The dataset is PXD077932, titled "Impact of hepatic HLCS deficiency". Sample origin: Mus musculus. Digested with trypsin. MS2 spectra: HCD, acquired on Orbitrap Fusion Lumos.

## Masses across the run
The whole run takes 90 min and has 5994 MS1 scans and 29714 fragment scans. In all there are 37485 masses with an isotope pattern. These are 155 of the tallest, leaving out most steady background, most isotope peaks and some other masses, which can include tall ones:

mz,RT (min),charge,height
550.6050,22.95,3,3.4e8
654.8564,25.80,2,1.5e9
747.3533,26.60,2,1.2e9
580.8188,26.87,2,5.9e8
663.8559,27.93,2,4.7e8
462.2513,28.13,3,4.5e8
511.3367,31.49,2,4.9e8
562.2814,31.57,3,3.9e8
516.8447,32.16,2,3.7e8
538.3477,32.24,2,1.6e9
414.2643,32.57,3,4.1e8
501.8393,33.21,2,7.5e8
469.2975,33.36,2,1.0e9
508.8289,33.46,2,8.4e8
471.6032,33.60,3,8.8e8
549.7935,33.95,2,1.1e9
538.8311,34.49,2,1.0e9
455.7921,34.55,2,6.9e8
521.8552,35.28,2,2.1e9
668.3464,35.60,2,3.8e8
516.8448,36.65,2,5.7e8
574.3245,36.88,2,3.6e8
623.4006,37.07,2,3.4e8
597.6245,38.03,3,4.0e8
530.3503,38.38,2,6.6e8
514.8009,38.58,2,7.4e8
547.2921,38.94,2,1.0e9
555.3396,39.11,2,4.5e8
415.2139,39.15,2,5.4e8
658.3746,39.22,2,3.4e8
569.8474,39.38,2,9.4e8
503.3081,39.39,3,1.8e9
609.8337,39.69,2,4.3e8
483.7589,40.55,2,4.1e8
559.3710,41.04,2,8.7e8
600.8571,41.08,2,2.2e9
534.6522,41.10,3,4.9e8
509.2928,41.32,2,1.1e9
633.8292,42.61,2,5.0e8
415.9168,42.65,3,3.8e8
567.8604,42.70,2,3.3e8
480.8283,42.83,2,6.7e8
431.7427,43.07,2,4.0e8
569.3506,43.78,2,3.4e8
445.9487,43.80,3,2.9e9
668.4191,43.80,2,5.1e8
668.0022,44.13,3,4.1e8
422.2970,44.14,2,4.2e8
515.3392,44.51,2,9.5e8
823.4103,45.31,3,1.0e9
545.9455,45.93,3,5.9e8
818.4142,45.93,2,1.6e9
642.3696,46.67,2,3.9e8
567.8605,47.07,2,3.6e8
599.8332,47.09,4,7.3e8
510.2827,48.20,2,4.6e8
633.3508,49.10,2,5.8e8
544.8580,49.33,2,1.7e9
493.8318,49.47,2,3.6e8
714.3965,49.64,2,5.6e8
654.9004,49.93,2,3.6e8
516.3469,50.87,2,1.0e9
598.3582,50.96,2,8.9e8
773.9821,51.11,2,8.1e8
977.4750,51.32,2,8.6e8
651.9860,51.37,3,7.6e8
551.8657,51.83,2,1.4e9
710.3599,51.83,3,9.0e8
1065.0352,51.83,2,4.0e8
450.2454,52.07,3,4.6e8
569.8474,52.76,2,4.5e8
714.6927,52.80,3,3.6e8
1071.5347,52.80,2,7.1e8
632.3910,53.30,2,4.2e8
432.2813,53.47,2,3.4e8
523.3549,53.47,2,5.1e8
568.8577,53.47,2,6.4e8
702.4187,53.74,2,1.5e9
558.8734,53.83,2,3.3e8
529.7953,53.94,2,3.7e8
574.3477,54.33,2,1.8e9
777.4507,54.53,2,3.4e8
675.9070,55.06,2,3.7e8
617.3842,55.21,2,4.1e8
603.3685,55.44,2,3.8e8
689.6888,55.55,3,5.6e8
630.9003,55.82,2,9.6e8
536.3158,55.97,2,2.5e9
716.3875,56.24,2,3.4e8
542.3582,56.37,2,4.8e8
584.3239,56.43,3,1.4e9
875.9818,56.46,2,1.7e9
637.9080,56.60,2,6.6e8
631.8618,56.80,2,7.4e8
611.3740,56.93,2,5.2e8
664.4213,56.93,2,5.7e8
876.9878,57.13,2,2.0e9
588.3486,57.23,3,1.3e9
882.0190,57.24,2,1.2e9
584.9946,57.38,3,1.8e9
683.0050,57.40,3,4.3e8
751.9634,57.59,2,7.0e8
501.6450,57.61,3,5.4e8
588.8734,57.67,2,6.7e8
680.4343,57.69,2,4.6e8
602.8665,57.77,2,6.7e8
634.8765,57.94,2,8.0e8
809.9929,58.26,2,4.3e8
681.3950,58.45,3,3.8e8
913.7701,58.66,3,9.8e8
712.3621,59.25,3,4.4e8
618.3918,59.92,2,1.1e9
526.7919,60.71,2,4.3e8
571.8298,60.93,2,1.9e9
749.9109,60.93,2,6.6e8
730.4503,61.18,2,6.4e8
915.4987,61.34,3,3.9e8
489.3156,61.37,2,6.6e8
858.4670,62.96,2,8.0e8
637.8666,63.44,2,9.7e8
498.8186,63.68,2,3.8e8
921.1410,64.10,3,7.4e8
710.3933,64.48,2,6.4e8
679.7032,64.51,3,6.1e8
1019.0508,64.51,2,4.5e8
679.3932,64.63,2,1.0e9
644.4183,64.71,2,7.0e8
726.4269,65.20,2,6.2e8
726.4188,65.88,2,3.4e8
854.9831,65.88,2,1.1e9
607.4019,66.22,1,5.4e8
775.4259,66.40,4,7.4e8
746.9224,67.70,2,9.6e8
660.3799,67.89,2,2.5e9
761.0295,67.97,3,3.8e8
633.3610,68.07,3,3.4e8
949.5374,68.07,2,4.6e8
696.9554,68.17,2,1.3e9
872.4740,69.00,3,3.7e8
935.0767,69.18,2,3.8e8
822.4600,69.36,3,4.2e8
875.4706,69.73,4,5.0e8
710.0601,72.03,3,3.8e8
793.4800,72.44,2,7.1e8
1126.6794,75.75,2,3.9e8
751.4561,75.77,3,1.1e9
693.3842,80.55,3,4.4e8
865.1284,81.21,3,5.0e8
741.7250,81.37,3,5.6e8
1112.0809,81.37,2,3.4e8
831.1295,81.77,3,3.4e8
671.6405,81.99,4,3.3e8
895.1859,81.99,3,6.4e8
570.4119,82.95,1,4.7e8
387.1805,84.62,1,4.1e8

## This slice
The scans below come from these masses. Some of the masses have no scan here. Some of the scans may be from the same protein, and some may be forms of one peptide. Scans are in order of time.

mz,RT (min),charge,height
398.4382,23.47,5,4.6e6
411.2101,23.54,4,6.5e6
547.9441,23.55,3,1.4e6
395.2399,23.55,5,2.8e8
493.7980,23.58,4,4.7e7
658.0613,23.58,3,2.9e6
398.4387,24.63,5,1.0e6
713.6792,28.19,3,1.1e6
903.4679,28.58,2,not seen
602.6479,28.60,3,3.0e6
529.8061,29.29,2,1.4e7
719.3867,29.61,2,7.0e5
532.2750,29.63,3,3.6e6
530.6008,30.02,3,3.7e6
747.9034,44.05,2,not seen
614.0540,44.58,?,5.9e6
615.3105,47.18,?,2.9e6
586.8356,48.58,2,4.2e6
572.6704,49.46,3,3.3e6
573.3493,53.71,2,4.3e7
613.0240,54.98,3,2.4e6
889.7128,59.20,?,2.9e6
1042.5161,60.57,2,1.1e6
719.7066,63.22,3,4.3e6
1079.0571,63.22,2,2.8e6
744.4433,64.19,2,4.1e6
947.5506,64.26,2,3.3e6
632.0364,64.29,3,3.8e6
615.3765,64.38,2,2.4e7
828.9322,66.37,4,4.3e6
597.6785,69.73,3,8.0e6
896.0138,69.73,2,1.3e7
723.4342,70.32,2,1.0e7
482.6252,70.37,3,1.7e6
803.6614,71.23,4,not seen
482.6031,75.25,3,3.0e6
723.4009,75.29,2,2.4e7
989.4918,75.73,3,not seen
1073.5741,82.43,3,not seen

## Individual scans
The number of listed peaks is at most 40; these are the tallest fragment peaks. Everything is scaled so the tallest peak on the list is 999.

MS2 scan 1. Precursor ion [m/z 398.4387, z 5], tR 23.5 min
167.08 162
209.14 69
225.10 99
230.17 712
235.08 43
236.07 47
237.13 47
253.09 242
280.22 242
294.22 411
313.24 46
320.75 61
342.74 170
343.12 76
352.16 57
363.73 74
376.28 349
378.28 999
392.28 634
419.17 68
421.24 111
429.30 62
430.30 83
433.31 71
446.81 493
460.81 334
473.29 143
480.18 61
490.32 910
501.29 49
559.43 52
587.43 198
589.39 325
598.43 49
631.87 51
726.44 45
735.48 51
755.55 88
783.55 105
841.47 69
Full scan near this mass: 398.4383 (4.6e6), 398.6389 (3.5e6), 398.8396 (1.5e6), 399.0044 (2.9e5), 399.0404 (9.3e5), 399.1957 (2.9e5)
Matched peaks: 490.32: y(2), 230.17: whole tag, 392.28: b(3)++, 294.22: b(1)++, 376.28: y(1), 460.81: b(4)++, 589.39: y(3), 253.09: int DH, 587.43: b(1), 342.74: b(2)++, 473.29: y(2)-NH3, 421.24: y(5)++, 783.55: b(3), 225.10: int DH-CO, 755.55: a(3), 343.12: int P[+15.9949]ND, 363.73: y(4)++, 209.14: int VH-CO, 841.47: y(5), 480.18: int HP[+15.9949]ND, 352.16: int DHV, 559.43: a(1), 631.87: b(7)++, 237.13: int VH, 726.44: y(4)
Call: [+229.1629]-K[+229.1629]PVHP[+15.9949]NDHVNK[+229.1629]
Assignment confidence: moderate
Competing matches: nothing close

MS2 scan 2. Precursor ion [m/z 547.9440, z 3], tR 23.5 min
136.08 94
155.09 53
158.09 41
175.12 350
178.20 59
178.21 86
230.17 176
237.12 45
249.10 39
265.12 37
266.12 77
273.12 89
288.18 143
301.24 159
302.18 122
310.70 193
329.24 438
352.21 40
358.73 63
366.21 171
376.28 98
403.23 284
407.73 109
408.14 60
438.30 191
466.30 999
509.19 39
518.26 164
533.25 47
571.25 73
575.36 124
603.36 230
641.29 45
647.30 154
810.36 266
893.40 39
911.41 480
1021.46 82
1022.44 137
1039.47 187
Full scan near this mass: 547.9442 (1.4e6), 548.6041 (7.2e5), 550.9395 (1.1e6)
Matched peaks: 466.30: b(2), 911.41: y(7), 329.24: b(1), 175.12: y(1), 403.23: y(3), 810.36: y(6), 603.36: b(3), 438.30: a(2), 1039.47: y(8), 230.17: whole tag, 366.21: b(4)++, 518.26: y(4), 301.24: a(1), 647.30: y(5), 1022.44: y(8)-NH3, 575.36: a(3), 302.18: b(3)++, 407.73: b(5)-H2O++, 136.08: Y immonium, 273.12: y(2)-NH3, 1021.46: y(8)-H2O, 266.12: int HQ, 408.14: int YED, 237.12: int TY-CO, 158.09: y(1)-NH3, 893.40: y(7)-H2O, 509.19: int TYED, 265.12: int TY
Call: [+229.1629]-VHHQTYEDIDR
Assignment confidence: very high
Competing matches: nothing close

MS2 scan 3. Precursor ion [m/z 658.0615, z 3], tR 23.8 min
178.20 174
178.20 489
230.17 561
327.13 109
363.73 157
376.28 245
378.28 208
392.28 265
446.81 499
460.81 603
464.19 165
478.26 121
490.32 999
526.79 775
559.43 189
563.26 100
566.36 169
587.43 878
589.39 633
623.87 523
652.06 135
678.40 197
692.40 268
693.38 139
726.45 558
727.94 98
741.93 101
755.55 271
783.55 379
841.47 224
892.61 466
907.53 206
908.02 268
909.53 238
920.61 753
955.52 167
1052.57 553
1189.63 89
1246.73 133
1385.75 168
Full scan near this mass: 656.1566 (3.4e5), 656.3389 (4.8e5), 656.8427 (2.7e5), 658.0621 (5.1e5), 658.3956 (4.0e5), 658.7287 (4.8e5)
Matched peaks: 490.32: y(2), 587.43: b(1), 526.79: y(7)++, 920.61: b(4), 589.39: y(3), 460.81: b(4)++, 230.17: whole tag, 726.45: y(4), 1052.57: y(7), 623.87: b(7)++, 892.61: a(4), 783.55: b(3), 755.55: a(3), 692.40: b(8)++, 392.28: b(3)++, 376.28: y(1), 841.47: y(5), 559.43: a(1), 566.36: b(6)++, 1385.75: y(10), 955.52: y(6), 464.19: int HPND, 363.73: y(4)++, 693.38: y(10)++, 652.06: parent-H2O+++, 1246.73: b(7), 478.26: y(6)++, 327.13: int PND, 741.93: b(9)++, 563.26: int PNDHV, 1189.63: y(8)
Call: [+229.1629]-K[+229.1629]PVHPNDHVNK[+229.1629]
Assignment confidence: very high
Competing matches: nothing close

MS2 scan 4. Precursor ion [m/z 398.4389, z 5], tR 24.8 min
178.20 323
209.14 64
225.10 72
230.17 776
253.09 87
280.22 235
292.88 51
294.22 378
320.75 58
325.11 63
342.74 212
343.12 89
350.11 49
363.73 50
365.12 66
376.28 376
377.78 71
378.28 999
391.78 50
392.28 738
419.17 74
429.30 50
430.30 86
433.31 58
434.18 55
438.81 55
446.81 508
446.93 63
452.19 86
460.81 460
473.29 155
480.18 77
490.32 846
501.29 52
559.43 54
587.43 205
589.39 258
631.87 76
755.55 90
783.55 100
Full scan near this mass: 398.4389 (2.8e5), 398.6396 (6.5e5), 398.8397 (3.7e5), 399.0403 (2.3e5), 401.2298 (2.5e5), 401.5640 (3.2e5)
Relative to scan 3, the neutral mass is about 16.00 Da heavier. The peaks in common include that scan's b(1), b(3), b(3)++, b(4)++, y(1), y(2), y(3) and y(4)++. Moved by the same mass, divided by the ion's charge: that scan's b(7)++ to 631.87.
Matched peaks: 490.32: y(2), 230.17: whole tag, 392.28: b(3)++, 460.81: b(4)++, 294.22: b(1)++, 376.28: y(1), 589.39: y(3), 342.74: b(2)++, 587.43: b(1), 473.29: y(2)-NH3, 783.55: b(3), 755.55: a(3), 343.12: int P[+15.9949]ND, 253.09: int DH, 480.18: int HP[+15.9949]ND, 631.87: b(7)++, 225.10: int DH-CO, 559.43: a(1), 363.73: y(4)++
Call: [+229.1629]-K[+229.1629]PVHP[+15.9949]NDHVNK[+229.1629]
Assignment confidence: moderate
Competing matches: nothing close

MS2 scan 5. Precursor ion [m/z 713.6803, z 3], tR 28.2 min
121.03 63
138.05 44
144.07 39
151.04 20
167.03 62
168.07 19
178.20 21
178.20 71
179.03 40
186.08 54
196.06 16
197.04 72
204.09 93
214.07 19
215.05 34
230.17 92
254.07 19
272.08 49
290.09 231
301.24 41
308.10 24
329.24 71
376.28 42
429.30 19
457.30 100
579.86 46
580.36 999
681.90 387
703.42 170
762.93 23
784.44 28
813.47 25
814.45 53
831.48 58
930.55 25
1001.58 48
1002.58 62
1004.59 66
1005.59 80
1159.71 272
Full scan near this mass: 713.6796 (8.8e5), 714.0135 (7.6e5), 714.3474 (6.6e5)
Matched peaks: nothing assigned
Call: no confident match

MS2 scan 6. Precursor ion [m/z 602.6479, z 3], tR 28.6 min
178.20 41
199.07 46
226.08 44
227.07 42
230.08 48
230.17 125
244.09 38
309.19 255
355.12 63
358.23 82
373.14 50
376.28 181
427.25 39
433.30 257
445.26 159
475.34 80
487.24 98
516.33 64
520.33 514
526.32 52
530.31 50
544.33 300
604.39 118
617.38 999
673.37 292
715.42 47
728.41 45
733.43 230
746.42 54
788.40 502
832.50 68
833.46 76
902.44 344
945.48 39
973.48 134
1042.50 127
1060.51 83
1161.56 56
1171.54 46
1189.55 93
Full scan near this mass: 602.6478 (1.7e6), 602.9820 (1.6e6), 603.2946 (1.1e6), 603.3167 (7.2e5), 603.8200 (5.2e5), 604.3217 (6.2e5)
Matched peaks: 617.38: y(4), 520.33: y(3), 788.40: b(5), 902.44: b(6), 544.33: b(3), 673.37: b(4), 433.30: y(2), 309.19: y(4)++, 376.28: y(1), 445.26: b(2), 973.48: b(7), 1042.50: b(8)-H2O, 230.17: whole tag, 1189.55: b(9), 1060.51: b(8), 358.23: b(1), 833.46: y(6), 516.33: a(3), 1161.56: a(9), 746.42: y(5), 526.32: b(3)-H2O, 230.08: int DN, 1171.54: b(9)-H2O, 728.41: y(5)-H2O, 427.25: b(2)-H2O, 945.48: a(7)
Call: [+229.1629]-QSVEDNASEPSGK[+229.1629]
Assignment confidence: very high
Competing matches: nothing close

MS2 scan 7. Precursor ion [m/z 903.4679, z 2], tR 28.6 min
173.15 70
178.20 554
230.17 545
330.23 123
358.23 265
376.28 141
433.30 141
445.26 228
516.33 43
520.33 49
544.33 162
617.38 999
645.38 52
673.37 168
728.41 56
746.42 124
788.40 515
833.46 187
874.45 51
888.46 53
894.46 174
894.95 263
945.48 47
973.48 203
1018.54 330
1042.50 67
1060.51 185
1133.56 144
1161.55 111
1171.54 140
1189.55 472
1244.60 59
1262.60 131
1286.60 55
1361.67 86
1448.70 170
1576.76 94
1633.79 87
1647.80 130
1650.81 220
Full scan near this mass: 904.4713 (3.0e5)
Same neutral mass as scan 6, at another charge and at about the same time. The peaks in common include scan 6's b(8), b(9), y(1), y(2), y(3), y(4), y(5) and y(6).
Matched peaks: 617.38: y(4), 230.17: whole tag, 788.40: b(5), 1189.55: b(9), 1018.54: y(8), 358.23: b(1), 894.95: parent-NH3++, 445.26: b(2), 973.48: b(7), 833.46: y(6), 1060.51: b(8), 894.46: parent-H2O++, 1448.70: y(12), 673.37: b(4), 544.33: b(3), 1133.56: y(9), 376.28: y(1), 433.30: y(2), 1171.54: b(9)-H2O, 1262.60: y(10), 746.42: y(5), 330.23: a(1), 1161.55: a(9), 1361.67: y(11), 1042.50: b(8)-H2O, 1244.60: y(10)-H2O, 728.41: y(5)-H2O, 1286.60: b(10), 645.38: a(4), 520.33: y(3), 945.48: a(7), 516.33: a(3)
Call: [+229.1629]-QSVEDNASEPSGK[+229.1629]
Assignment confidence: very high
Competing matches: nothing close

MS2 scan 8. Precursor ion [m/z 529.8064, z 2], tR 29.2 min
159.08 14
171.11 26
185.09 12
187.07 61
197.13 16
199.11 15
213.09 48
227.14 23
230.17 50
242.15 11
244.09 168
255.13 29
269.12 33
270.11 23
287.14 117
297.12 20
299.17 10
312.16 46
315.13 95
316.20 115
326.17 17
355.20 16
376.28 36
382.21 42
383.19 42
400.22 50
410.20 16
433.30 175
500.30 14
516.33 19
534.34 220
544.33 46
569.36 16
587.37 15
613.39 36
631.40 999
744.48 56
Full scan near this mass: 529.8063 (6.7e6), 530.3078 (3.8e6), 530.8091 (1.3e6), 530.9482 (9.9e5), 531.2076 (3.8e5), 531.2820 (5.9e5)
Matched peaks: 631.40: y(4), 534.34: y(3), 433.30: y(2), 244.09: b(3), 287.14: a(4), 316.20: y(4)++, 315.13: b(4), 187.07: b(2), 744.48: y(5), 230.17: whole tag, 376.28: y(1), 613.39: y(4)-H2O, 171.11: int PT-CO, 297.12: b(4)-H2O, 516.33: y(3)-H2O, 410.20: b(5)-H2O, 199.11: int PT, 159.08: a(2), 242.15: int GAL
Call: GEGALPTGK[+229.1629]
Assignment confidence: very high
Competing matches: nothing close

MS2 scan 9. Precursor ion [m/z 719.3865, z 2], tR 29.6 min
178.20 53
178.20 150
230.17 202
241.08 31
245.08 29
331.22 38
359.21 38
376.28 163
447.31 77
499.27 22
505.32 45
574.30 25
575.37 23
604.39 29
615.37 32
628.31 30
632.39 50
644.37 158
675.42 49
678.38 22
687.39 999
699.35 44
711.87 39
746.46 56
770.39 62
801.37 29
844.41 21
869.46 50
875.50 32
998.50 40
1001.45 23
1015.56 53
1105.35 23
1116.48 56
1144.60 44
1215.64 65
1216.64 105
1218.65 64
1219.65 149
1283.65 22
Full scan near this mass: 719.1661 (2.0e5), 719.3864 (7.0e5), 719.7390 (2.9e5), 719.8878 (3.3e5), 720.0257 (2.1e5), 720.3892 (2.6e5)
Matched peaks: 687.39: parent-CH4SO++, 230.17: whole tag, 376.28: y(1), 770.39: b(6)-CH4SO, 746.46: y(5), 1015.56: y(8)-CH4SO, 869.46: b(7)-CH4SO, 675.42: y(4), 505.32: y(2), 699.35: b(5)-CH4SO, 998.50: b(8)-CH4SO, 331.22: a(1), 359.21: b(1), 875.50: y(6), 628.31: b(4)-CH4SO, 604.39: y(3), 499.27: b(3)-CH4SO
Call: [+229.1629]-EGM[+15.9949]EAAVEK[+229.1629]
Assignment confidence: high
Competing matches: nothing close

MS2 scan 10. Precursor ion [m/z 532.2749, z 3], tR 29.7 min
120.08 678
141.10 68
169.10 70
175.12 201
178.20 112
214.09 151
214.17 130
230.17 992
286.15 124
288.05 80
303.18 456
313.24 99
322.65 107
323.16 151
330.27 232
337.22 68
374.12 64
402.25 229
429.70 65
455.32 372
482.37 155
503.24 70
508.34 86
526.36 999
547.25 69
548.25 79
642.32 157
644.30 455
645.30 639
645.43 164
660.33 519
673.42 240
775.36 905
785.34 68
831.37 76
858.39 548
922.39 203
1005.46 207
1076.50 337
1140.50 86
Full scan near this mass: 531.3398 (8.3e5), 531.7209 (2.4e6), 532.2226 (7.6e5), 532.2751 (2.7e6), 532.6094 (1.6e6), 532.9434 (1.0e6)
Matched peaks: 526.36: b(3), 230.17: whole tag, 775.36: y(6), 120.08: F immonium, 858.39: y(7)-CH4SO, 660.33: y(5), 303.18: y(2), 455.32: b(2), 1076.50: y(9)-CH4SO, 673.42: b(4), 330.27: a(1), 402.25: y(3), 1005.46: y(8)-CH4SO, 922.39: y(7), 175.12: y(1), 645.43: a(4), 642.32: y(5)-H2O, 286.15: y(2)-NH3, 1140.50: y(9), 508.34: b(3)-H2O, 169.10: int PA, 141.10: int PA-CO, 337.22: b(4)++, 374.12: int DEE
Call: K[+229.1629]PAFM[+15.9949]DEEVQR
Assignment confidence: very high
Competing matches: nothing close

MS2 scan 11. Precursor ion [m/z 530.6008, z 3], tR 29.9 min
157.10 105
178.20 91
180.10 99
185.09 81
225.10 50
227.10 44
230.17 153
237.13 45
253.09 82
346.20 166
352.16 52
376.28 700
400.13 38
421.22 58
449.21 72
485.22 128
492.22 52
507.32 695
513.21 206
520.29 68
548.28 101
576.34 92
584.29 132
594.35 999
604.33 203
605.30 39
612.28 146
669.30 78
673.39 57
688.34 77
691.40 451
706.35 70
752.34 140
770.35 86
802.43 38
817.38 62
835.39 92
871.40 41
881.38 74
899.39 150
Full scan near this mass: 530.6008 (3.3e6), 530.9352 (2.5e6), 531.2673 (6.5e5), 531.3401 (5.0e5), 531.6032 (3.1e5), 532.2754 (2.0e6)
Matched peaks: 594.35: y(3), 376.28: y(1), 507.32: y(2), 691.40: y(4), 513.21: b(4), 346.20: y(4)++, 230.17: whole tag, 899.39: b(8), 612.28: b(5), 752.34: b(7)-H2O, 584.29: a(5), 485.22: a(4), 157.10: int VG, 548.28: b(5)-CH4SO, 835.39: b(8)-CH4SO, 576.34: y(3)-H2O, 770.35: b(7), 253.09: int DH, 185.09: int PS, 669.30: b(6), 881.38: b(8)-H2O, 449.21: b(4)-CH4SO, 706.35: b(7)-CH4SO, 673.39: y(4)-H2O, 352.16: int DHV, 225.10: int DH-CO, 237.13: int HV, 227.10: int EP, 871.40: a(8), 605.30: b(6)-CH4SO, 802.43: y(5)-H2O, 400.13: int M[+15.9949]DH
Call: LM[+15.9949]DHVGTEPSMK[+229.1629]
Assignment confidence: high
Competing matches: nothing close

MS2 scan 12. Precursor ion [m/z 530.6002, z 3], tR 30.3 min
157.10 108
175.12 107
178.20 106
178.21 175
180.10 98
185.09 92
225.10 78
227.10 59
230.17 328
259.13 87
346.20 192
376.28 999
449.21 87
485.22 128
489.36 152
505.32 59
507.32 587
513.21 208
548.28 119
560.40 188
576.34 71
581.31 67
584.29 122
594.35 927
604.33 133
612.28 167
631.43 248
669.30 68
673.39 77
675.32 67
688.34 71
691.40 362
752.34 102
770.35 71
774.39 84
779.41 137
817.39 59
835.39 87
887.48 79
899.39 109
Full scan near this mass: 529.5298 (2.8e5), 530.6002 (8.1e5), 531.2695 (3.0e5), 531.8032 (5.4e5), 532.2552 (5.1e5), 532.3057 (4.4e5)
The same precursor as scan 11 and at about the same time. The peaks in common include scan 11's b(6), b(7), b(8), y(1), y(2), y(3), y(4) and y(4)++.
Matched peaks: 376.28: y(1), 594.35: y(3), 507.32: y(2), 691.40: y(4), 230.17: whole tag, 513.21: b(4), 346.20: y(4)++, 612.28: b(5), 485.22: a(4), 584.29: a(5), 548.28: b(5)-CH4SO, 899.39: b(8), 157.10: int VG, 752.34: b(7)-H2O, 185.09: int PS, 449.21: b(4)-CH4SO, 835.39: b(8)-CH4SO, 673.39: y(4)-H2O, 770.35: b(7), 576.34: y(3)-H2O, 669.30: b(6), 227.10: int EP
Call: LM[+15.9949]DHVGTEPSMK[+229.1629]
Assignment confidence: high
Competing matches: nothing close

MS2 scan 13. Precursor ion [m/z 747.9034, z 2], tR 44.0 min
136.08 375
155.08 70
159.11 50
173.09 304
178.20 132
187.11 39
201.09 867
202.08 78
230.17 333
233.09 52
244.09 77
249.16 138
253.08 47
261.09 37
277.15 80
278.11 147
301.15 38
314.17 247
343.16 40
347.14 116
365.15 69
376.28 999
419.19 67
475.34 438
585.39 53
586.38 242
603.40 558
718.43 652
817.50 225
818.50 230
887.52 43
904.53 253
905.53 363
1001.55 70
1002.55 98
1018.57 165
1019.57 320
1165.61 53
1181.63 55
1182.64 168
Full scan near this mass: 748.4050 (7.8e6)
Matched peaks: 376.28: y(1), 201.09: b(2), 718.43: y(4), 603.40: y(3), 475.34: y(2), 136.08: Y immonium, 230.17: whole tag, 173.09: a(2), 904.53: y(6), 314.17: b(3), 586.38: y(3)-NH3, 818.50: y(5) isotope, 817.50: y(5), 1018.57: y(7), 278.11: int YN, 249.16: int IY-CO, 347.14: int YNS-H2O, 277.15: int IY, 202.08: int NS, 244.09: int DQ, 1001.55: y(7)-NH3, 365.15: int YNS, 1181.63: y(8), 585.39: y(3)-H2O, 159.11: int SV-CO, 343.16: int VDQ, 187.11: int SV, 301.15: int NSV
Call: AEIYNSVDQVK[+229.1629]
Assignment confidence: very high
Competing matches: nothing close

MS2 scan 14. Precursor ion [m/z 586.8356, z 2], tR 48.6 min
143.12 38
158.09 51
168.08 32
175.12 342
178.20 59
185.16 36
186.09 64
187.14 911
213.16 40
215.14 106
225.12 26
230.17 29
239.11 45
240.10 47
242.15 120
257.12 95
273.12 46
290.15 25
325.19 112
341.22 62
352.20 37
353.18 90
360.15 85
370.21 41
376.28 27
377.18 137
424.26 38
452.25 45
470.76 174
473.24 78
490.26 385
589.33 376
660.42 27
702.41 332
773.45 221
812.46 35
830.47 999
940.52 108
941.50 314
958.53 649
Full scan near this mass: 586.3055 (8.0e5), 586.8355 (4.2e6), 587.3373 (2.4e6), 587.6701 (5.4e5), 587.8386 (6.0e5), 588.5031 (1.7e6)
Matched peaks: 830.47: y(8), 187.14: a(2), 958.53: y(9), 490.26: y(4), 589.33: y(5), 175.12: y(1), 702.41: y(6), 941.50: y(9)-NH3, 773.45: y(7), 470.76: y(9)-H2O++, 377.18: y(3), 242.15: int LQ, 325.19: b(3)-H2O, 940.52: y(9)-H2O, 215.14: b(2), 257.12: int QGA, 360.15: y(3)-NH3, 473.24: y(4)-NH3, 186.09: int QG, 341.22: int GALV, 158.09: y(1)-NH3, 273.12: y(2)-NH3, 370.21: int LQGA, 213.16: int LV, 185.16: int LV-CO, 812.46: y(8)-H2O, 290.15: y(2)
Call: TLQGALVLSDR
Assignment confidence: very high
Competing matches: nothing close

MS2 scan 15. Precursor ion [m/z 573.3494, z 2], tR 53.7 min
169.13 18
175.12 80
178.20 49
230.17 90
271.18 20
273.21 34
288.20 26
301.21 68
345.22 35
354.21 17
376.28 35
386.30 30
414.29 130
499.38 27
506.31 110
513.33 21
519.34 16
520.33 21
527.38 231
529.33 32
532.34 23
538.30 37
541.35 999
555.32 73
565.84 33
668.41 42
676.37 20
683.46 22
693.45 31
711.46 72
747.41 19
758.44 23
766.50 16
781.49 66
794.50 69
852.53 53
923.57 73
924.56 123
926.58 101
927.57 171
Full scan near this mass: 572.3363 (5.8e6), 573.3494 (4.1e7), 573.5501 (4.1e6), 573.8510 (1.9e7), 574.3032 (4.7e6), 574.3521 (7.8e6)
Matched peaks: 541.35: parent-CH4SO++, 527.38: b(3), 414.29: b(2), 230.17: whole tag, 175.12: y(1), 555.32: y(5)-CH4SO, 711.46: b(5), 794.50: b(6)-CH4SO, 301.21: b(1), 781.49: y(7)-CH4SO, 668.41: y(6)-CH4SO, 273.21: a(1), 693.45: b(5)-H2O, 386.30: a(2), 499.38: a(3), 288.20: y(2), 683.46: a(5), 271.18: y(2)-NH3
Call: [+229.1629]-ALLPSM[+15.9949]LR
Assignment confidence: very high
Competing matches: nothing close

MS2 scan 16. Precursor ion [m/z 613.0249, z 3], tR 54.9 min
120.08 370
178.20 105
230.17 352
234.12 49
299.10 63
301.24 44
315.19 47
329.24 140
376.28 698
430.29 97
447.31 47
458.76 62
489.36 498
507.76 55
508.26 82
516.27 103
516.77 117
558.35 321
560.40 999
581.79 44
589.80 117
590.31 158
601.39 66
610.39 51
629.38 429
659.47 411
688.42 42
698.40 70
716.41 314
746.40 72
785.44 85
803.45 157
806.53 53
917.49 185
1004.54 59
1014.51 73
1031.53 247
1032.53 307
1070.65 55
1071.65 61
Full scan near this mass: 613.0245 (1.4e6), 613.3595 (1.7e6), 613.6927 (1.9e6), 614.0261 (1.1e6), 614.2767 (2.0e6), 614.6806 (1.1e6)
Matched peaks: 560.40: y(3), 376.28: y(1), 489.36: y(2), 629.38: b(4), 659.47: y(4), 120.08: F immonium, 230.17: whole tag, 558.35: b(3), 716.41: b(5), 1032.53: b(8) isotope, 1031.53: b(8), 917.49: b(7), 803.45: b(6), 329.24: b(1), 430.29: b(2), 785.44: b(6)-H2O, 1014.51: b(8)-NH3, 746.40: y(12)-NH3++, 698.40: b(5)-H2O, 601.39: a(4), 806.53: y(5), 301.24: a(1), 688.42: a(5)
Call: [+229.1629]-VTQASSNNFVAIK[+229.1629]
Assignment confidence: very high
Competing matches: nothing close

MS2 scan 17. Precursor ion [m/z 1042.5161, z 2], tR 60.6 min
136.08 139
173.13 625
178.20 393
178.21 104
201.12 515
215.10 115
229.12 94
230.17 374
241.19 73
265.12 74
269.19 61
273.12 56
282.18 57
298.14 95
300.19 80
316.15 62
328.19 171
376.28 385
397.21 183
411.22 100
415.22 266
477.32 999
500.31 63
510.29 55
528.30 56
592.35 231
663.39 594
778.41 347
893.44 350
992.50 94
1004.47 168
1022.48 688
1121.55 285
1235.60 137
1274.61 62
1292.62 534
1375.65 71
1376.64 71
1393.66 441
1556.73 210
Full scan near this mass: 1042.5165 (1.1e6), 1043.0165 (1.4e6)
Matched peaks: 477.32: y(2), 1022.48: y(7), 173.13: a(2), 663.39: y(4), 1292.62: y(10), 201.12: b(2), 1393.66: y(11), 376.28: y(1), 230.17: whole tag, 893.44: y(6), 778.41: y(5), 1121.55: y(8), 415.22: b(4), 592.35: y(3), 1556.73: y(12), 397.21: b(4)-H2O, 328.19: int IVD, 1004.47: y(7)-H2O, 136.08: Y immonium, 1235.60: y(9), 215.10: int VD, 229.12: int DL, 300.19: b(3), 265.12: int YT, 1376.64: y(11)-NH3, 1375.65: y(11)-H2O, 500.31: a(5), 1274.61: y(10)-H2O, 282.18: b(3)-H2O, 273.12: int TGN, 528.30: b(5), 510.29: b(5)-H2O
Call: SIVDLYTGNVEDDADTK[+229.1629]
Assignment confidence: very high
Competing matches: nothing close

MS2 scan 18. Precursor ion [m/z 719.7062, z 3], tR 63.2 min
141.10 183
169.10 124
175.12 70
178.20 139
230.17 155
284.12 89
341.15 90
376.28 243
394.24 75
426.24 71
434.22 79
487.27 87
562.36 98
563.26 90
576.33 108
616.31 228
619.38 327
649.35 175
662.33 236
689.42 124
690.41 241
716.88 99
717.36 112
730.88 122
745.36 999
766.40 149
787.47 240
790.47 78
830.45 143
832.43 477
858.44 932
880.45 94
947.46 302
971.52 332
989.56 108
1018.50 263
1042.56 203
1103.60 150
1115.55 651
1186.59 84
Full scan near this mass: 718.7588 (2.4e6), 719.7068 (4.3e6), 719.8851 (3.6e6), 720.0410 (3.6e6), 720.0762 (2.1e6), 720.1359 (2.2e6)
Matched peaks: 745.36: b(4), 858.44: b(5), 1115.55: y(10), 832.43: y(7), 971.52: b(6), 947.46: y(8), 1018.50: y(9), 662.33: y(5), 616.31: b(3), 1042.56: b(7), 141.10: int AP-CO, 230.17: whole tag, 830.45: a(5), 169.10: int AP, 717.36: a(4), 341.15: int PADG, 563.26: y(4), 284.12: int PAD, 487.27: b(2), 1186.59: y(11), 434.22: y(3), 175.12: y(1)
Call: [+229.1629]-EQEELLAPADGIVEC[+57.0215]VR
Assignment confidence: very high
Competing matches: nothing close

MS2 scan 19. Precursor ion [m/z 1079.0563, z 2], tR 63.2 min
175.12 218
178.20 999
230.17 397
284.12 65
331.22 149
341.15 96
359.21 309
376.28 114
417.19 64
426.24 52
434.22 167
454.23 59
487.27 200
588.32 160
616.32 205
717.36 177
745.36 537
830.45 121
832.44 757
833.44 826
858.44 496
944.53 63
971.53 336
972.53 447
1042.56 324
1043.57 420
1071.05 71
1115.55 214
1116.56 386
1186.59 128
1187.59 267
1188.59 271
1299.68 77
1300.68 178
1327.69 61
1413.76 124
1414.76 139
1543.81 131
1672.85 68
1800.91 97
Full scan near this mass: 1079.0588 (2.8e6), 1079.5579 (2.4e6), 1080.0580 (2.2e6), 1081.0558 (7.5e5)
Same neutral mass as scan 18, in a different charge state and at about the same time. Shared peaks include that scan's b(5), b(6), b(7), y(1), y(3), y(7), y(10) and y(11).
Matched peaks: 832.44: y(7), 745.36: b(4), 858.44: b(5), 1043.57: b(7) isotope, 230.17: whole tag, 971.53: b(6), 1042.56: b(7), 359.21: b(1), 175.12: y(1), 1115.55: y(10), 616.32: b(3), 487.27: b(2), 717.36: a(4), 434.22: y(3), 588.32: a(3), 331.22: a(1), 1186.59: y(11), 830.45: a(5), 341.15: int PADG, 1299.68: y(12), 284.12: int PAD, 417.19: y(3)-NH3, 454.23: int PADGI
Call: [+229.1629]-EQEELLAPADGIVEC[+57.0215]VR
Assignment confidence: very high
Competing matches: nothing close

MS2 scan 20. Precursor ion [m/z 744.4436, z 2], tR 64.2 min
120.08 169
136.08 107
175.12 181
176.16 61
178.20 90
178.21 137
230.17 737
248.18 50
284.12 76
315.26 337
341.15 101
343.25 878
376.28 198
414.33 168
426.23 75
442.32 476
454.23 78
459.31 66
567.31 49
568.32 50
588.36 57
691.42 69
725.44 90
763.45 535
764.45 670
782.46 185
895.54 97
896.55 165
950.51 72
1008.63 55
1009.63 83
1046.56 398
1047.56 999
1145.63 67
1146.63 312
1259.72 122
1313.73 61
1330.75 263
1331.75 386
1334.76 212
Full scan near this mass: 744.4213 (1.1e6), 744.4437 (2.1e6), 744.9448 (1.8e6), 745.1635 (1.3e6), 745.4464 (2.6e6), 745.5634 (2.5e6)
Matched peaks: 343.25: b(1), 230.17: whole tag, 764.45: b(6)-H2O, 763.45: y(7), 442.32: b(2), 1046.56: y(10), 315.26: a(1), 782.46: b(6), 175.12: y(1), 414.33: a(2), 136.08: Y immonium, 341.15: int PADG, 895.54: b(7), 725.44: b(5), 454.23: int PADGI, 284.12: int PAD, 1145.63: y(11), 1008.63: b(8), 567.31: int PADGIL
Call: [+229.1629]-LVPADGILYAAR
Assignment confidence: very high
Competing matches: nothing close

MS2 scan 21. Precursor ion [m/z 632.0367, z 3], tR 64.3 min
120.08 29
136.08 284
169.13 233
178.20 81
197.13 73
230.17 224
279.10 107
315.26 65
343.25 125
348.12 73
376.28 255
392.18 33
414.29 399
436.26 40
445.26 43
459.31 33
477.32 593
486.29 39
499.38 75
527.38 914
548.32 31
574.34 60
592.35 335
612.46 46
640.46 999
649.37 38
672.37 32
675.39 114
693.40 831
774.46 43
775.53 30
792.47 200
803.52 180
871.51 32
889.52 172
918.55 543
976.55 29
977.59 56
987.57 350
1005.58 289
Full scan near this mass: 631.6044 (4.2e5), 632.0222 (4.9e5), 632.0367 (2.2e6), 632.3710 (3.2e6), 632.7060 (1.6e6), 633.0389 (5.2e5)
Matched peaks: 640.46: b(4), 527.38: b(3), 693.40: y(4), 477.32: y(2), 918.55: b(6), 414.29: b(2), 987.57: b(7)-H2O, 592.35: y(3), 1005.58: b(7), 136.08: Y immonium, 376.28: y(1), 169.13: int PV-CO, 230.17: whole tag, 792.47: y(5), 803.52: b(5), 889.52: y(6), 343.25: b(1), 675.39: y(4)-H2O, 279.10: int YD, 499.38: a(3), 197.13: int PV, 315.26: a(1), 574.34: y(3)-H2O, 977.59: a(7), 612.46: a(4), 774.46: y(5)-H2O, 445.26: y(6)++, 436.26: y(6)-H2O++, 392.18: int IYD, 459.31: y(2)-H2O, 871.51: y(6)-H2O, 775.53: a(5), 976.55: y(7)
Call: [+229.1629]-IAIIYDSPVTDTK[+229.1629]
Assignment confidence: very high
Competing matches: nothing close

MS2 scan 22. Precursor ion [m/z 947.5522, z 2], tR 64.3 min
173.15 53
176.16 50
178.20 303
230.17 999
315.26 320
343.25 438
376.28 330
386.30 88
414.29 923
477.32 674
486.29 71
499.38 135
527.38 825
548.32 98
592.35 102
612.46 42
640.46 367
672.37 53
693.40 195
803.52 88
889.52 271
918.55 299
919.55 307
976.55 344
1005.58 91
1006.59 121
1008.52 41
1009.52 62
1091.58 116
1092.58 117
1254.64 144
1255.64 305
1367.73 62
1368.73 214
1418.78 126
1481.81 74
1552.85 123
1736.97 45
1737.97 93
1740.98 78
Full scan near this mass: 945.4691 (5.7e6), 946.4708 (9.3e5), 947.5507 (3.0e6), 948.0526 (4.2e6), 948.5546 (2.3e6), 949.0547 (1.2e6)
The same neutral mass as scan 21, in a different charge state and at about the same time. Recurring here: scan 21's b(6), b(7), y(1), y(2), y(3), y(4), y(6) and y(7).
Matched peaks: 230.17: whole tag, 414.29: b(2), 527.38: b(3), 477.32: y(2), 343.25: b(1), 640.46: b(4), 976.55: y(7), 376.28: y(1), 315.26: a(1), 919.55: b(6) isotope, 918.55: b(6), 889.52: y(6), 693.40: y(4), 1254.64: y(9), 499.38: a(3), 1092.58: y(8) isotope, 1091.58: y(8), 592.35: y(3), 1005.58: b(7), 803.52: b(5), 386.30: a(2), 1367.73: y(10), 612.46: a(4)
Call: [+229.1629]-IAIIYDSPVTDTK[+229.1629]
Assignment confidence: very high
Competing matches: nothing close

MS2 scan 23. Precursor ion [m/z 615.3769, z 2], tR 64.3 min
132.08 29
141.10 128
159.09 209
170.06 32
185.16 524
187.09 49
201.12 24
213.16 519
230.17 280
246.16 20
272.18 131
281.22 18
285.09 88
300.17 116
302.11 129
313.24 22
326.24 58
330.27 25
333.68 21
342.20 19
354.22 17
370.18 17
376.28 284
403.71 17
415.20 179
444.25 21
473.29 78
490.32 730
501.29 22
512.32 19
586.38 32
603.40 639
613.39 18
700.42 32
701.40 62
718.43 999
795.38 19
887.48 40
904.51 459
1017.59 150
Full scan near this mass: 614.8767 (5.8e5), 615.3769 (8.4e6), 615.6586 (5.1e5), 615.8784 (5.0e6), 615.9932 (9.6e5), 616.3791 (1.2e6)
Matched peaks: 718.43: y(4), 490.32: y(2), 603.40: y(3), 185.16: a(2), 213.16: b(2), 904.51: y(5), 376.28: y(1), 230.17: whole tag, 159.09: W immonium, 415.20: int LWD, 1017.59: y(6), 272.18: int LW-CO, 302.11: int WD, 300.17: int LW, 473.29: y(2)-NH3, 701.40: y(4)-NH3, 326.24: b(3), 887.48: y(5)-NH3, 586.38: y(3)-NH3, 700.42: y(4)-H2O, 444.25: y(5)-NH3++, 512.32: b(4)
Call: LVLWDINK[+229.1629]
Assignment confidence: very high
Competing matches: nothing close

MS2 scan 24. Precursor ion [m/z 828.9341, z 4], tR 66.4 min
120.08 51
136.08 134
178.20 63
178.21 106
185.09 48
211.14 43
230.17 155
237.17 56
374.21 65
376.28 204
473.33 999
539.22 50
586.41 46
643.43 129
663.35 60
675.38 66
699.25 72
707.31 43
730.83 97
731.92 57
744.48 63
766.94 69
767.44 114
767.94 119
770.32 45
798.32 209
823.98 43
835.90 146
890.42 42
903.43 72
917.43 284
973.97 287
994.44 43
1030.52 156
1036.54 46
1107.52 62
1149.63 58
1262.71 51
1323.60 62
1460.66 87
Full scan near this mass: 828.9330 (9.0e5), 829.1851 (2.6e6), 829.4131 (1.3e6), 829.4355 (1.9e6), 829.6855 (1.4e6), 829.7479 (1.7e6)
Matched peaks: 473.33: y(2), 973.97: b(17)++, 917.43: b(16)++, 798.32: b(7), 376.28: y(1), 1030.52: b(18)++, 230.17: whole tag, 835.90: b(15)++, 136.08: Y immonium, 643.43: y(4), 730.83: b(13)++, 1460.66: b(13), 699.25: b(6), 675.38: y(11)-NH3++, 374.21: int PLY, 744.48: y(5), 1323.60: b(12), 1107.52: b(10), 663.35: int PVLSEH, 731.92: y(12)-NH3++, 237.17: y(2)++, 539.22: b(5), 586.41: y(3), 770.32: a(7), 211.14: int PL, 994.44: b(9)
Call: AQSHDC[+57.0215]VPVLSEHPLYILYTSGTTGLPK[+229.1629]
Assignment confidence: very high
Competing matches: nothing close

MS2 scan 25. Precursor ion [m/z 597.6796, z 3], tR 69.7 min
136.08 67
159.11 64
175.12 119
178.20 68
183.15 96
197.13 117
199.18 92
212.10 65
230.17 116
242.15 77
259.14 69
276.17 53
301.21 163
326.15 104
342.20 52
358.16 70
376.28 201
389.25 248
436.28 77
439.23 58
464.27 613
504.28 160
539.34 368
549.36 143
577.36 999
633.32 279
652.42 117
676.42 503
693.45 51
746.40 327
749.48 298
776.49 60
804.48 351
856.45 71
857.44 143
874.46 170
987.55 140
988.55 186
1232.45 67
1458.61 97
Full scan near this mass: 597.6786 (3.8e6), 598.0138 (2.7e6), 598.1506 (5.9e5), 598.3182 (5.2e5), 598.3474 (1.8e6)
Matched peaks: 577.36: b(3), 464.27: b(2), 676.42: b(4), 804.48: b(5), 746.40: y(6), 633.32: y(5), 389.25: y(3), 874.46: y(7), 301.21: b(1), 504.28: y(4), 857.44: y(7)-NH3, 549.36: a(3), 987.55: y(8), 175.12: y(1), 230.17: whole tag, 242.15: int QL, 436.28: a(2), 856.45: y(7)-H2O, 358.16: int IED, 259.14: y(2)-NH3, 136.08: Y immonium, 776.49: a(5), 276.17: y(2)
Call: [+229.1629]-AYIVQLQIEDLTR
Assignment confidence: very high
Competing matches: nothing close

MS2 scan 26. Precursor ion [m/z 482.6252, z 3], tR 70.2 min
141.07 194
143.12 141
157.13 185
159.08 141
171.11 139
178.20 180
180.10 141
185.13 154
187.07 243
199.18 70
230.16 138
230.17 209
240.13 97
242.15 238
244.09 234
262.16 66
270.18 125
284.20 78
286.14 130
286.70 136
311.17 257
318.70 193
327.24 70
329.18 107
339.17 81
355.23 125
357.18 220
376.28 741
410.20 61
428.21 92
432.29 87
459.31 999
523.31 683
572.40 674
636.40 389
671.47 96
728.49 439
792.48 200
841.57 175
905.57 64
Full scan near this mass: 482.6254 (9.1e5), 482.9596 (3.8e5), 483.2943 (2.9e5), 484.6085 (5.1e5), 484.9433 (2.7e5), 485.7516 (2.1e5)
Matched peaks: 459.31: y(2)-CH4SO, 376.28: y(1), 523.31: y(2), 572.40: y(3)-CH4SO, 728.49: y(5)-CH4SO, 636.40: y(3), 187.07: b(2), 242.15: int GLA, 244.09: b(3), 357.18: b(4), 230.17: whole tag, 792.48: y(5), 318.70: y(3)++, 841.57: y(6)-CH4SO, 159.08: a(2), 230.16: y(2)-CH4SO++, 286.70: y(3)-CH4SO++, 286.14: int DGL, 355.23: int GLAI, 270.18: int LGV, 329.18: a(4), 671.47: y(4)-CH4SO, 428.21: b(5), 339.17: b(4)-H2O, 284.20: int ILG, 262.16: y(2)++, 905.57: y(6), 410.20: b(5)-H2O
Call: ADGLAILGVLM[+15.9949]K[+229.1629]
Assignment confidence: very high
Competing matches: nothing close

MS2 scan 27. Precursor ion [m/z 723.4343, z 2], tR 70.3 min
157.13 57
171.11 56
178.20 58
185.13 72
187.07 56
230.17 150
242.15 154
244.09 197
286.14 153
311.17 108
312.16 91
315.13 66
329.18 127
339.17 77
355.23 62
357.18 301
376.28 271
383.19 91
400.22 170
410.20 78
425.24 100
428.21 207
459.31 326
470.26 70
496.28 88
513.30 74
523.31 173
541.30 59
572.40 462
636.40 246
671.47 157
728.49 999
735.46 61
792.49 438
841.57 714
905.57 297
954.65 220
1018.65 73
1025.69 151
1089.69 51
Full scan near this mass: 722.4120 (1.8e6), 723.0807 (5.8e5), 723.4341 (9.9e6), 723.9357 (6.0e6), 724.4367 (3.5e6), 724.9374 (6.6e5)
Same neutral mass as scan 26, in a different charge state and at about the same time. Recurring here: scan 26's b(3), b(4), b(5), y(1), y(2), y(3), y(5) and y(6).
Matched peaks: 728.49: y(5)-CH4SO, 841.57: y(6)-CH4SO, 572.40: y(3)-CH4SO, 792.49: y(5), 459.31: y(2)-CH4SO, 357.18: b(4), 905.57: y(6), 376.28: y(1), 636.40: y(3), 954.65: y(7)-CH4SO, 428.21: b(5), 244.09: b(3), 523.31: y(2), 400.22: a(5), 671.47: y(4)-CH4SO, 242.15: int GLA, 286.14: int DGL, 1025.69: y(8)-CH4SO, 230.17: whole tag, 329.18: a(4), 410.20: b(5)-H2O, 339.17: b(4)-H2O, 513.30: a(6), 1018.65: y(7), 355.23: int GLAI, 735.46: y(4), 541.30: b(6), 187.07: b(2), 1089.69: y(8)
Call: ADGLAILGVLM[+15.9949]K[+229.1629]
Assignment confidence: very high
Competing matches: nothing close

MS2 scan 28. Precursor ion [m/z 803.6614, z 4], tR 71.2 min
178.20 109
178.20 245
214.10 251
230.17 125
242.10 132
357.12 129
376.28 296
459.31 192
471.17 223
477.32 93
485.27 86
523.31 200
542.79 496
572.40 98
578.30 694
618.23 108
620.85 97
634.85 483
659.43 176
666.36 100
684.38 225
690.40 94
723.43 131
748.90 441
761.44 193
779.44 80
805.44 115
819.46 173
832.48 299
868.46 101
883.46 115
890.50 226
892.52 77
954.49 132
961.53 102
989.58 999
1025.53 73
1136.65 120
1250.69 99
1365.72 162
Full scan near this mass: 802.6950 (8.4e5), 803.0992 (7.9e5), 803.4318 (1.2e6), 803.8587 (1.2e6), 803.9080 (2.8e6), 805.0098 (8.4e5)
Matched peaks: 578.30: b(9)++, 542.79: b(8)++, 634.85: b(10)++, 748.90: b(12)++, 832.48: b(6), 376.28: y(1), 890.50: y(6)-CH4SO, 684.38: b(11)++, 523.31: y(2), 761.44: b(5), 459.31: y(2)-CH4SO, 659.43: y(4)-CH4SO, 819.46: y(5)-CH4SO, 954.49: y(6), 723.43: y(4), 230.17: whole tag, 883.46: y(5), 805.44: b(13)++, 961.53: y(7)-CH4SO, 868.46: b(15)-H2O++, 572.40: y(3)-CH4SO, 690.40: b(4), 485.27: b(7)++, 1025.53: y(7)
Call: [+229.1629]-FEALAAHDALVELSGAM[+15.9949]NTAAC[+57.0215]SLM[+15.9949]K[+229.1629]
Assignment confidence: very high
Competing matches: nothing close

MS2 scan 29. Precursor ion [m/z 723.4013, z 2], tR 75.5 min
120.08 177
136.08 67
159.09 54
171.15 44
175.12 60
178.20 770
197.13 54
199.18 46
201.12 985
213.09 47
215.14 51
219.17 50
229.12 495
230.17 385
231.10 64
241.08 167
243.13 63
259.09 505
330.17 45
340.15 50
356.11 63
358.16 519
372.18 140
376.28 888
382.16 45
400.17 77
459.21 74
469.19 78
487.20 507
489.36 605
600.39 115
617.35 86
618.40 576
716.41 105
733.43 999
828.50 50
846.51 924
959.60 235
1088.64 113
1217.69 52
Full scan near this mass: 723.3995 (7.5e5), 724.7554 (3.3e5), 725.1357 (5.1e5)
Matched peaks: 733.43: y(4), 201.12: a(2), 846.51: y(5), 376.28: y(1), 489.36: y(2), 618.40: y(3), 358.16: b(3), 487.20: b(4), 259.09: int EE, 229.12: b(2), 230.17: whole tag, 959.60: y(6), 241.08: int EE-H2O, 372.18: int IEE, 600.39: y(3)-H2O, 1088.64: y(7), 469.19: b(4)-H2O, 459.21: a(4), 231.10: int EE-CO, 243.13: int IE, 1217.69: y(8), 215.14: int IE-CO, 340.15: b(3)-H2O, 828.50: y(5)-H2O, 330.17: a(3)
Call: DIEEIIDELK[+229.1629]
Assignment confidence: very high
Competing matches: nothing close

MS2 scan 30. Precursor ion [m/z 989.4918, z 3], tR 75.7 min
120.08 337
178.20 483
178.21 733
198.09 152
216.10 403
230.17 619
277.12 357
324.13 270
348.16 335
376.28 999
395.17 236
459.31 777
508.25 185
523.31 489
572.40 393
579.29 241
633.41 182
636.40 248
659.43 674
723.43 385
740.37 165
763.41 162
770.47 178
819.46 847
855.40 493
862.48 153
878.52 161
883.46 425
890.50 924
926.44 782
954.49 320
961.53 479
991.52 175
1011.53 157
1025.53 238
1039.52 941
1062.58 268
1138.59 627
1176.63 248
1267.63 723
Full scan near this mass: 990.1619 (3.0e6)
Relative to scan 28, the neutral mass is about 245.16 Da lighter. Shared peaks include that scan's y(1), y(2), y(4), y(5), y(6) and y(7).
Matched peaks: 376.28: y(1), 1039.52: b(10), 890.50: y(6)-CH4SO, 819.46: y(5)-CH4SO, 926.44: b(9), 459.31: y(2)-CH4SO, 1267.63: b(12), 659.43: y(4)-CH4SO, 1138.59: b(11), 230.17: whole tag, 855.40: b(8), 523.31: y(2), 961.53: y(7)-CH4SO, 883.46: y(5), 216.10: int NT, 572.40: y(3)-CH4SO, 723.43: y(4), 277.12: b(2), 120.08: F immonium, 348.16: b(3), 954.49: y(6), 324.13: int AHD, 1062.58: y(8)-CH4SO, 636.40: y(3), 1176.63: y(9)-CH4SO, 1025.53: y(7), 395.17: int AAHD, 740.37: b(7), 1011.53: a(10), 198.09: int NT-H2O
Call: FEALAAHDALVELSGAMNTAAC[+57.0215]SLM[+15.9949]K[+229.1629]
Assignment confidence: very high
Competing matches: nothing close

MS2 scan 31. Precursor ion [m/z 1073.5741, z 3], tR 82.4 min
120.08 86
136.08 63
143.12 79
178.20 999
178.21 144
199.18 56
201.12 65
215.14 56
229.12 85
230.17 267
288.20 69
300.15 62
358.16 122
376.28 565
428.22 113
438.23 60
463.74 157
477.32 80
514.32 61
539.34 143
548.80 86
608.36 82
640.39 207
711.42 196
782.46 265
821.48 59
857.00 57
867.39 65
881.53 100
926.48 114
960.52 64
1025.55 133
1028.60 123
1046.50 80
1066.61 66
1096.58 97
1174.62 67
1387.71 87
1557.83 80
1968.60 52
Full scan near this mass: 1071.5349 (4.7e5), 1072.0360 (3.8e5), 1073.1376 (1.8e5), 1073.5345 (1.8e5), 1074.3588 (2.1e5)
Matched peaks: 376.28: y(1), 230.17: whole tag, 782.46: y(5), 640.39: y(3), 711.42: y(4), 539.34: y(2), 1028.60: y(7), 358.16: b(3), 881.53: y(6), 120.08: F immonium, 229.12: b(2), 201.12: a(2), 136.08: Y immonium, 300.15: int ELG
Call: LDELGGVYLQFEEGLELTALFVAATYK[+229.1629]
Assignment confidence: high
Competing matches: nothing close

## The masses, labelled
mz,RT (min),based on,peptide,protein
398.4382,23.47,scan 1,[+229.1629]-K[+229.1629]PVHP[+15.9949]NDHVNK[+229.1629] (uncertain),"Fh, if the peptide is right"
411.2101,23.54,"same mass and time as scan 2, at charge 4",[+229.1629]-VHHQTYEDIDR,Mrps22
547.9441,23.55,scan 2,[+229.1629]-VHHQTYEDIDR,Mrps22
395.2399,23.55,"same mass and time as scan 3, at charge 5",[+229.1629]-K[+229.1629]PVHPNDHVNK[+229.1629],Fh
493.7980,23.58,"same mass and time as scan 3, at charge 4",[+229.1629]-K[+229.1629]PVHPNDHVNK[+229.1629],Fh
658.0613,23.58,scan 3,[+229.1629]-K[+229.1629]PVHPNDHVNK[+229.1629],Fh
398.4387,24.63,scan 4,[+229.1629]-K[+229.1629]PVHP[+15.9949]NDHVNK[+229.1629] (uncertain),"Fh, if the peptide is right"
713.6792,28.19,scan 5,unassigned,-
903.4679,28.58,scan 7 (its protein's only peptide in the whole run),[+229.1629]-QSVEDNASEPSGK[+229.1629],Mocs2 (rests on one peptide)
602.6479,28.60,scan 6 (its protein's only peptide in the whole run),[+229.1629]-QSVEDNASEPSGK[+229.1629],Mocs2 (rests on one peptide)
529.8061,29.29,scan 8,GEGALPTGK[+229.1629],Mtdh
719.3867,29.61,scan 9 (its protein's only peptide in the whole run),[+229.1629]-EGM[+15.9949]EAAVEK[+229.1629],Xrn2 (rests on one peptide)
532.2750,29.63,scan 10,K[+229.1629]PAFM[+15.9949]DEEVQR,Mrps22
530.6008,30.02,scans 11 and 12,LM[+15.9949]DHVGTEPSMK[+229.1629],Rpn2
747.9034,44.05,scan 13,AEIYNSVDQVK[+229.1629],Hsd17b13
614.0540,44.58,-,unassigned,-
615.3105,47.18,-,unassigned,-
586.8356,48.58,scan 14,TLQGALVLSDR,Tymp
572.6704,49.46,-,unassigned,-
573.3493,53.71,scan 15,[+229.1629]-ALLPSM[+15.9949]LR,Hsd17b13
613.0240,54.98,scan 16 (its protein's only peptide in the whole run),[+229.1629]-VTQASSNNFVAIK[+229.1629],Ubxn4 (rests on one peptide)
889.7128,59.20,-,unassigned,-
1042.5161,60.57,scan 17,SIVDLYTGNVEDDADTK[+229.1629],Ero1b
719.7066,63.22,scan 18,[+229.1629]-EQEELLAPADGIVEC[+57.0215]VR,Tymp
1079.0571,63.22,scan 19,[+229.1629]-EQEELLAPADGIVEC[+57.0215]VR,Tymp
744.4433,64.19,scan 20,[+229.1629]-LVPADGILYAAR,Tymp
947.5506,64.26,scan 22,[+229.1629]-IAIIYDSPVTDTK[+229.1629],Acss3
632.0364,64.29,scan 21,[+229.1629]-IAIIYDSPVTDTK[+229.1629],Acss3
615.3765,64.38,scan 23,LVLWDINK[+229.1629],Hsd17b13 (or a close relative)
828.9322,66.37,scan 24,AQSHDC[+57.0215]VPVLSEHPLYILYTSGTTGLPK[+229.1629],Acss3
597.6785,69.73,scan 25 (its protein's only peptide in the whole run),[+229.1629]-AYIVQLQIEDLTR,Sf1 (rests on one peptide)
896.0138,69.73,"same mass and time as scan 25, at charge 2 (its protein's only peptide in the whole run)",[+229.1629]-AYIVQLQIEDLTR,Sf1 (rests on one peptide)
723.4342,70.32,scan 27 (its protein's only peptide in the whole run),ADGLAILGVLM[+15.9949]K[+229.1629],Ca1 (rests on one peptide)
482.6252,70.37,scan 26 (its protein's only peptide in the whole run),ADGLAILGVLM[+15.9949]K[+229.1629],Ca1 (rests on one peptide)
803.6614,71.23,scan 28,[+229.1629]-FEALAAHDALVELSGAM[+15.9949]NTAAC[+57.0215]SLM[+15.9949]K[+229.1629],Fh
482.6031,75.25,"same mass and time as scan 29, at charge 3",DIEEIIDELK[+229.1629],Ndufv2
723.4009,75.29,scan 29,DIEEIIDELK[+229.1629],Ndufv2
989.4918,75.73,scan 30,FEALAAHDALVELSGAMNTAAC[+57.0215]SLM[+15.9949]K[+229.1629],Fh
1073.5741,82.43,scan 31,LDELGGVYLQFEEGLELTALFVAATYK[+229.1629],Rpn2

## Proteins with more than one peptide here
- Scans 2 and 10: 2 peptides of Small ribosomal subunit protein mS22 (Mrps22, Q9CXW2). These scans cover residues 66-76 and 244-254 of its 359 residues.
- Scans 3, 28 and 30: 2 peptides of Fumarate hydratase, mitochondrial (Fh, P97807). These scans cover residues 170-180 and 309-334 of its 507 residues. Scans 1 and 4 may belong here too.
- Scans 11, 12 and 31: 2 peptides of Dolichyl-diphosphooligosaccharide--protein glycosyltransferase subunit 2 (Rpn2, Q9DBG6). These scans cover residues 191-229 of its 631 residues.
- Scans 13, 15 and 23: 3 peptides of 17-beta-hydroxysteroid dehydrogenase 13 (Hsd17b13, Q8VCR2). These scans cover residues 63-70, 98-108 and 154-161 of its 304 residues. 1 of the peptides could also come from a close relative.
- Scans 14, 18, 19 and 20: 3 peptides of Thymidine phosphorylase (Tymp, Q99N42). These scans cover residues 177-188, 363-379 and 440-450 of its 471 residues.
- Scans 21, 22 and 24: 2 peptides of Acyl-CoA synthetase short-chain family member 3, mitochondrial (Acss3, Q14DH7). These scans cover residues 124-136 and 275-302 of its 682 residues.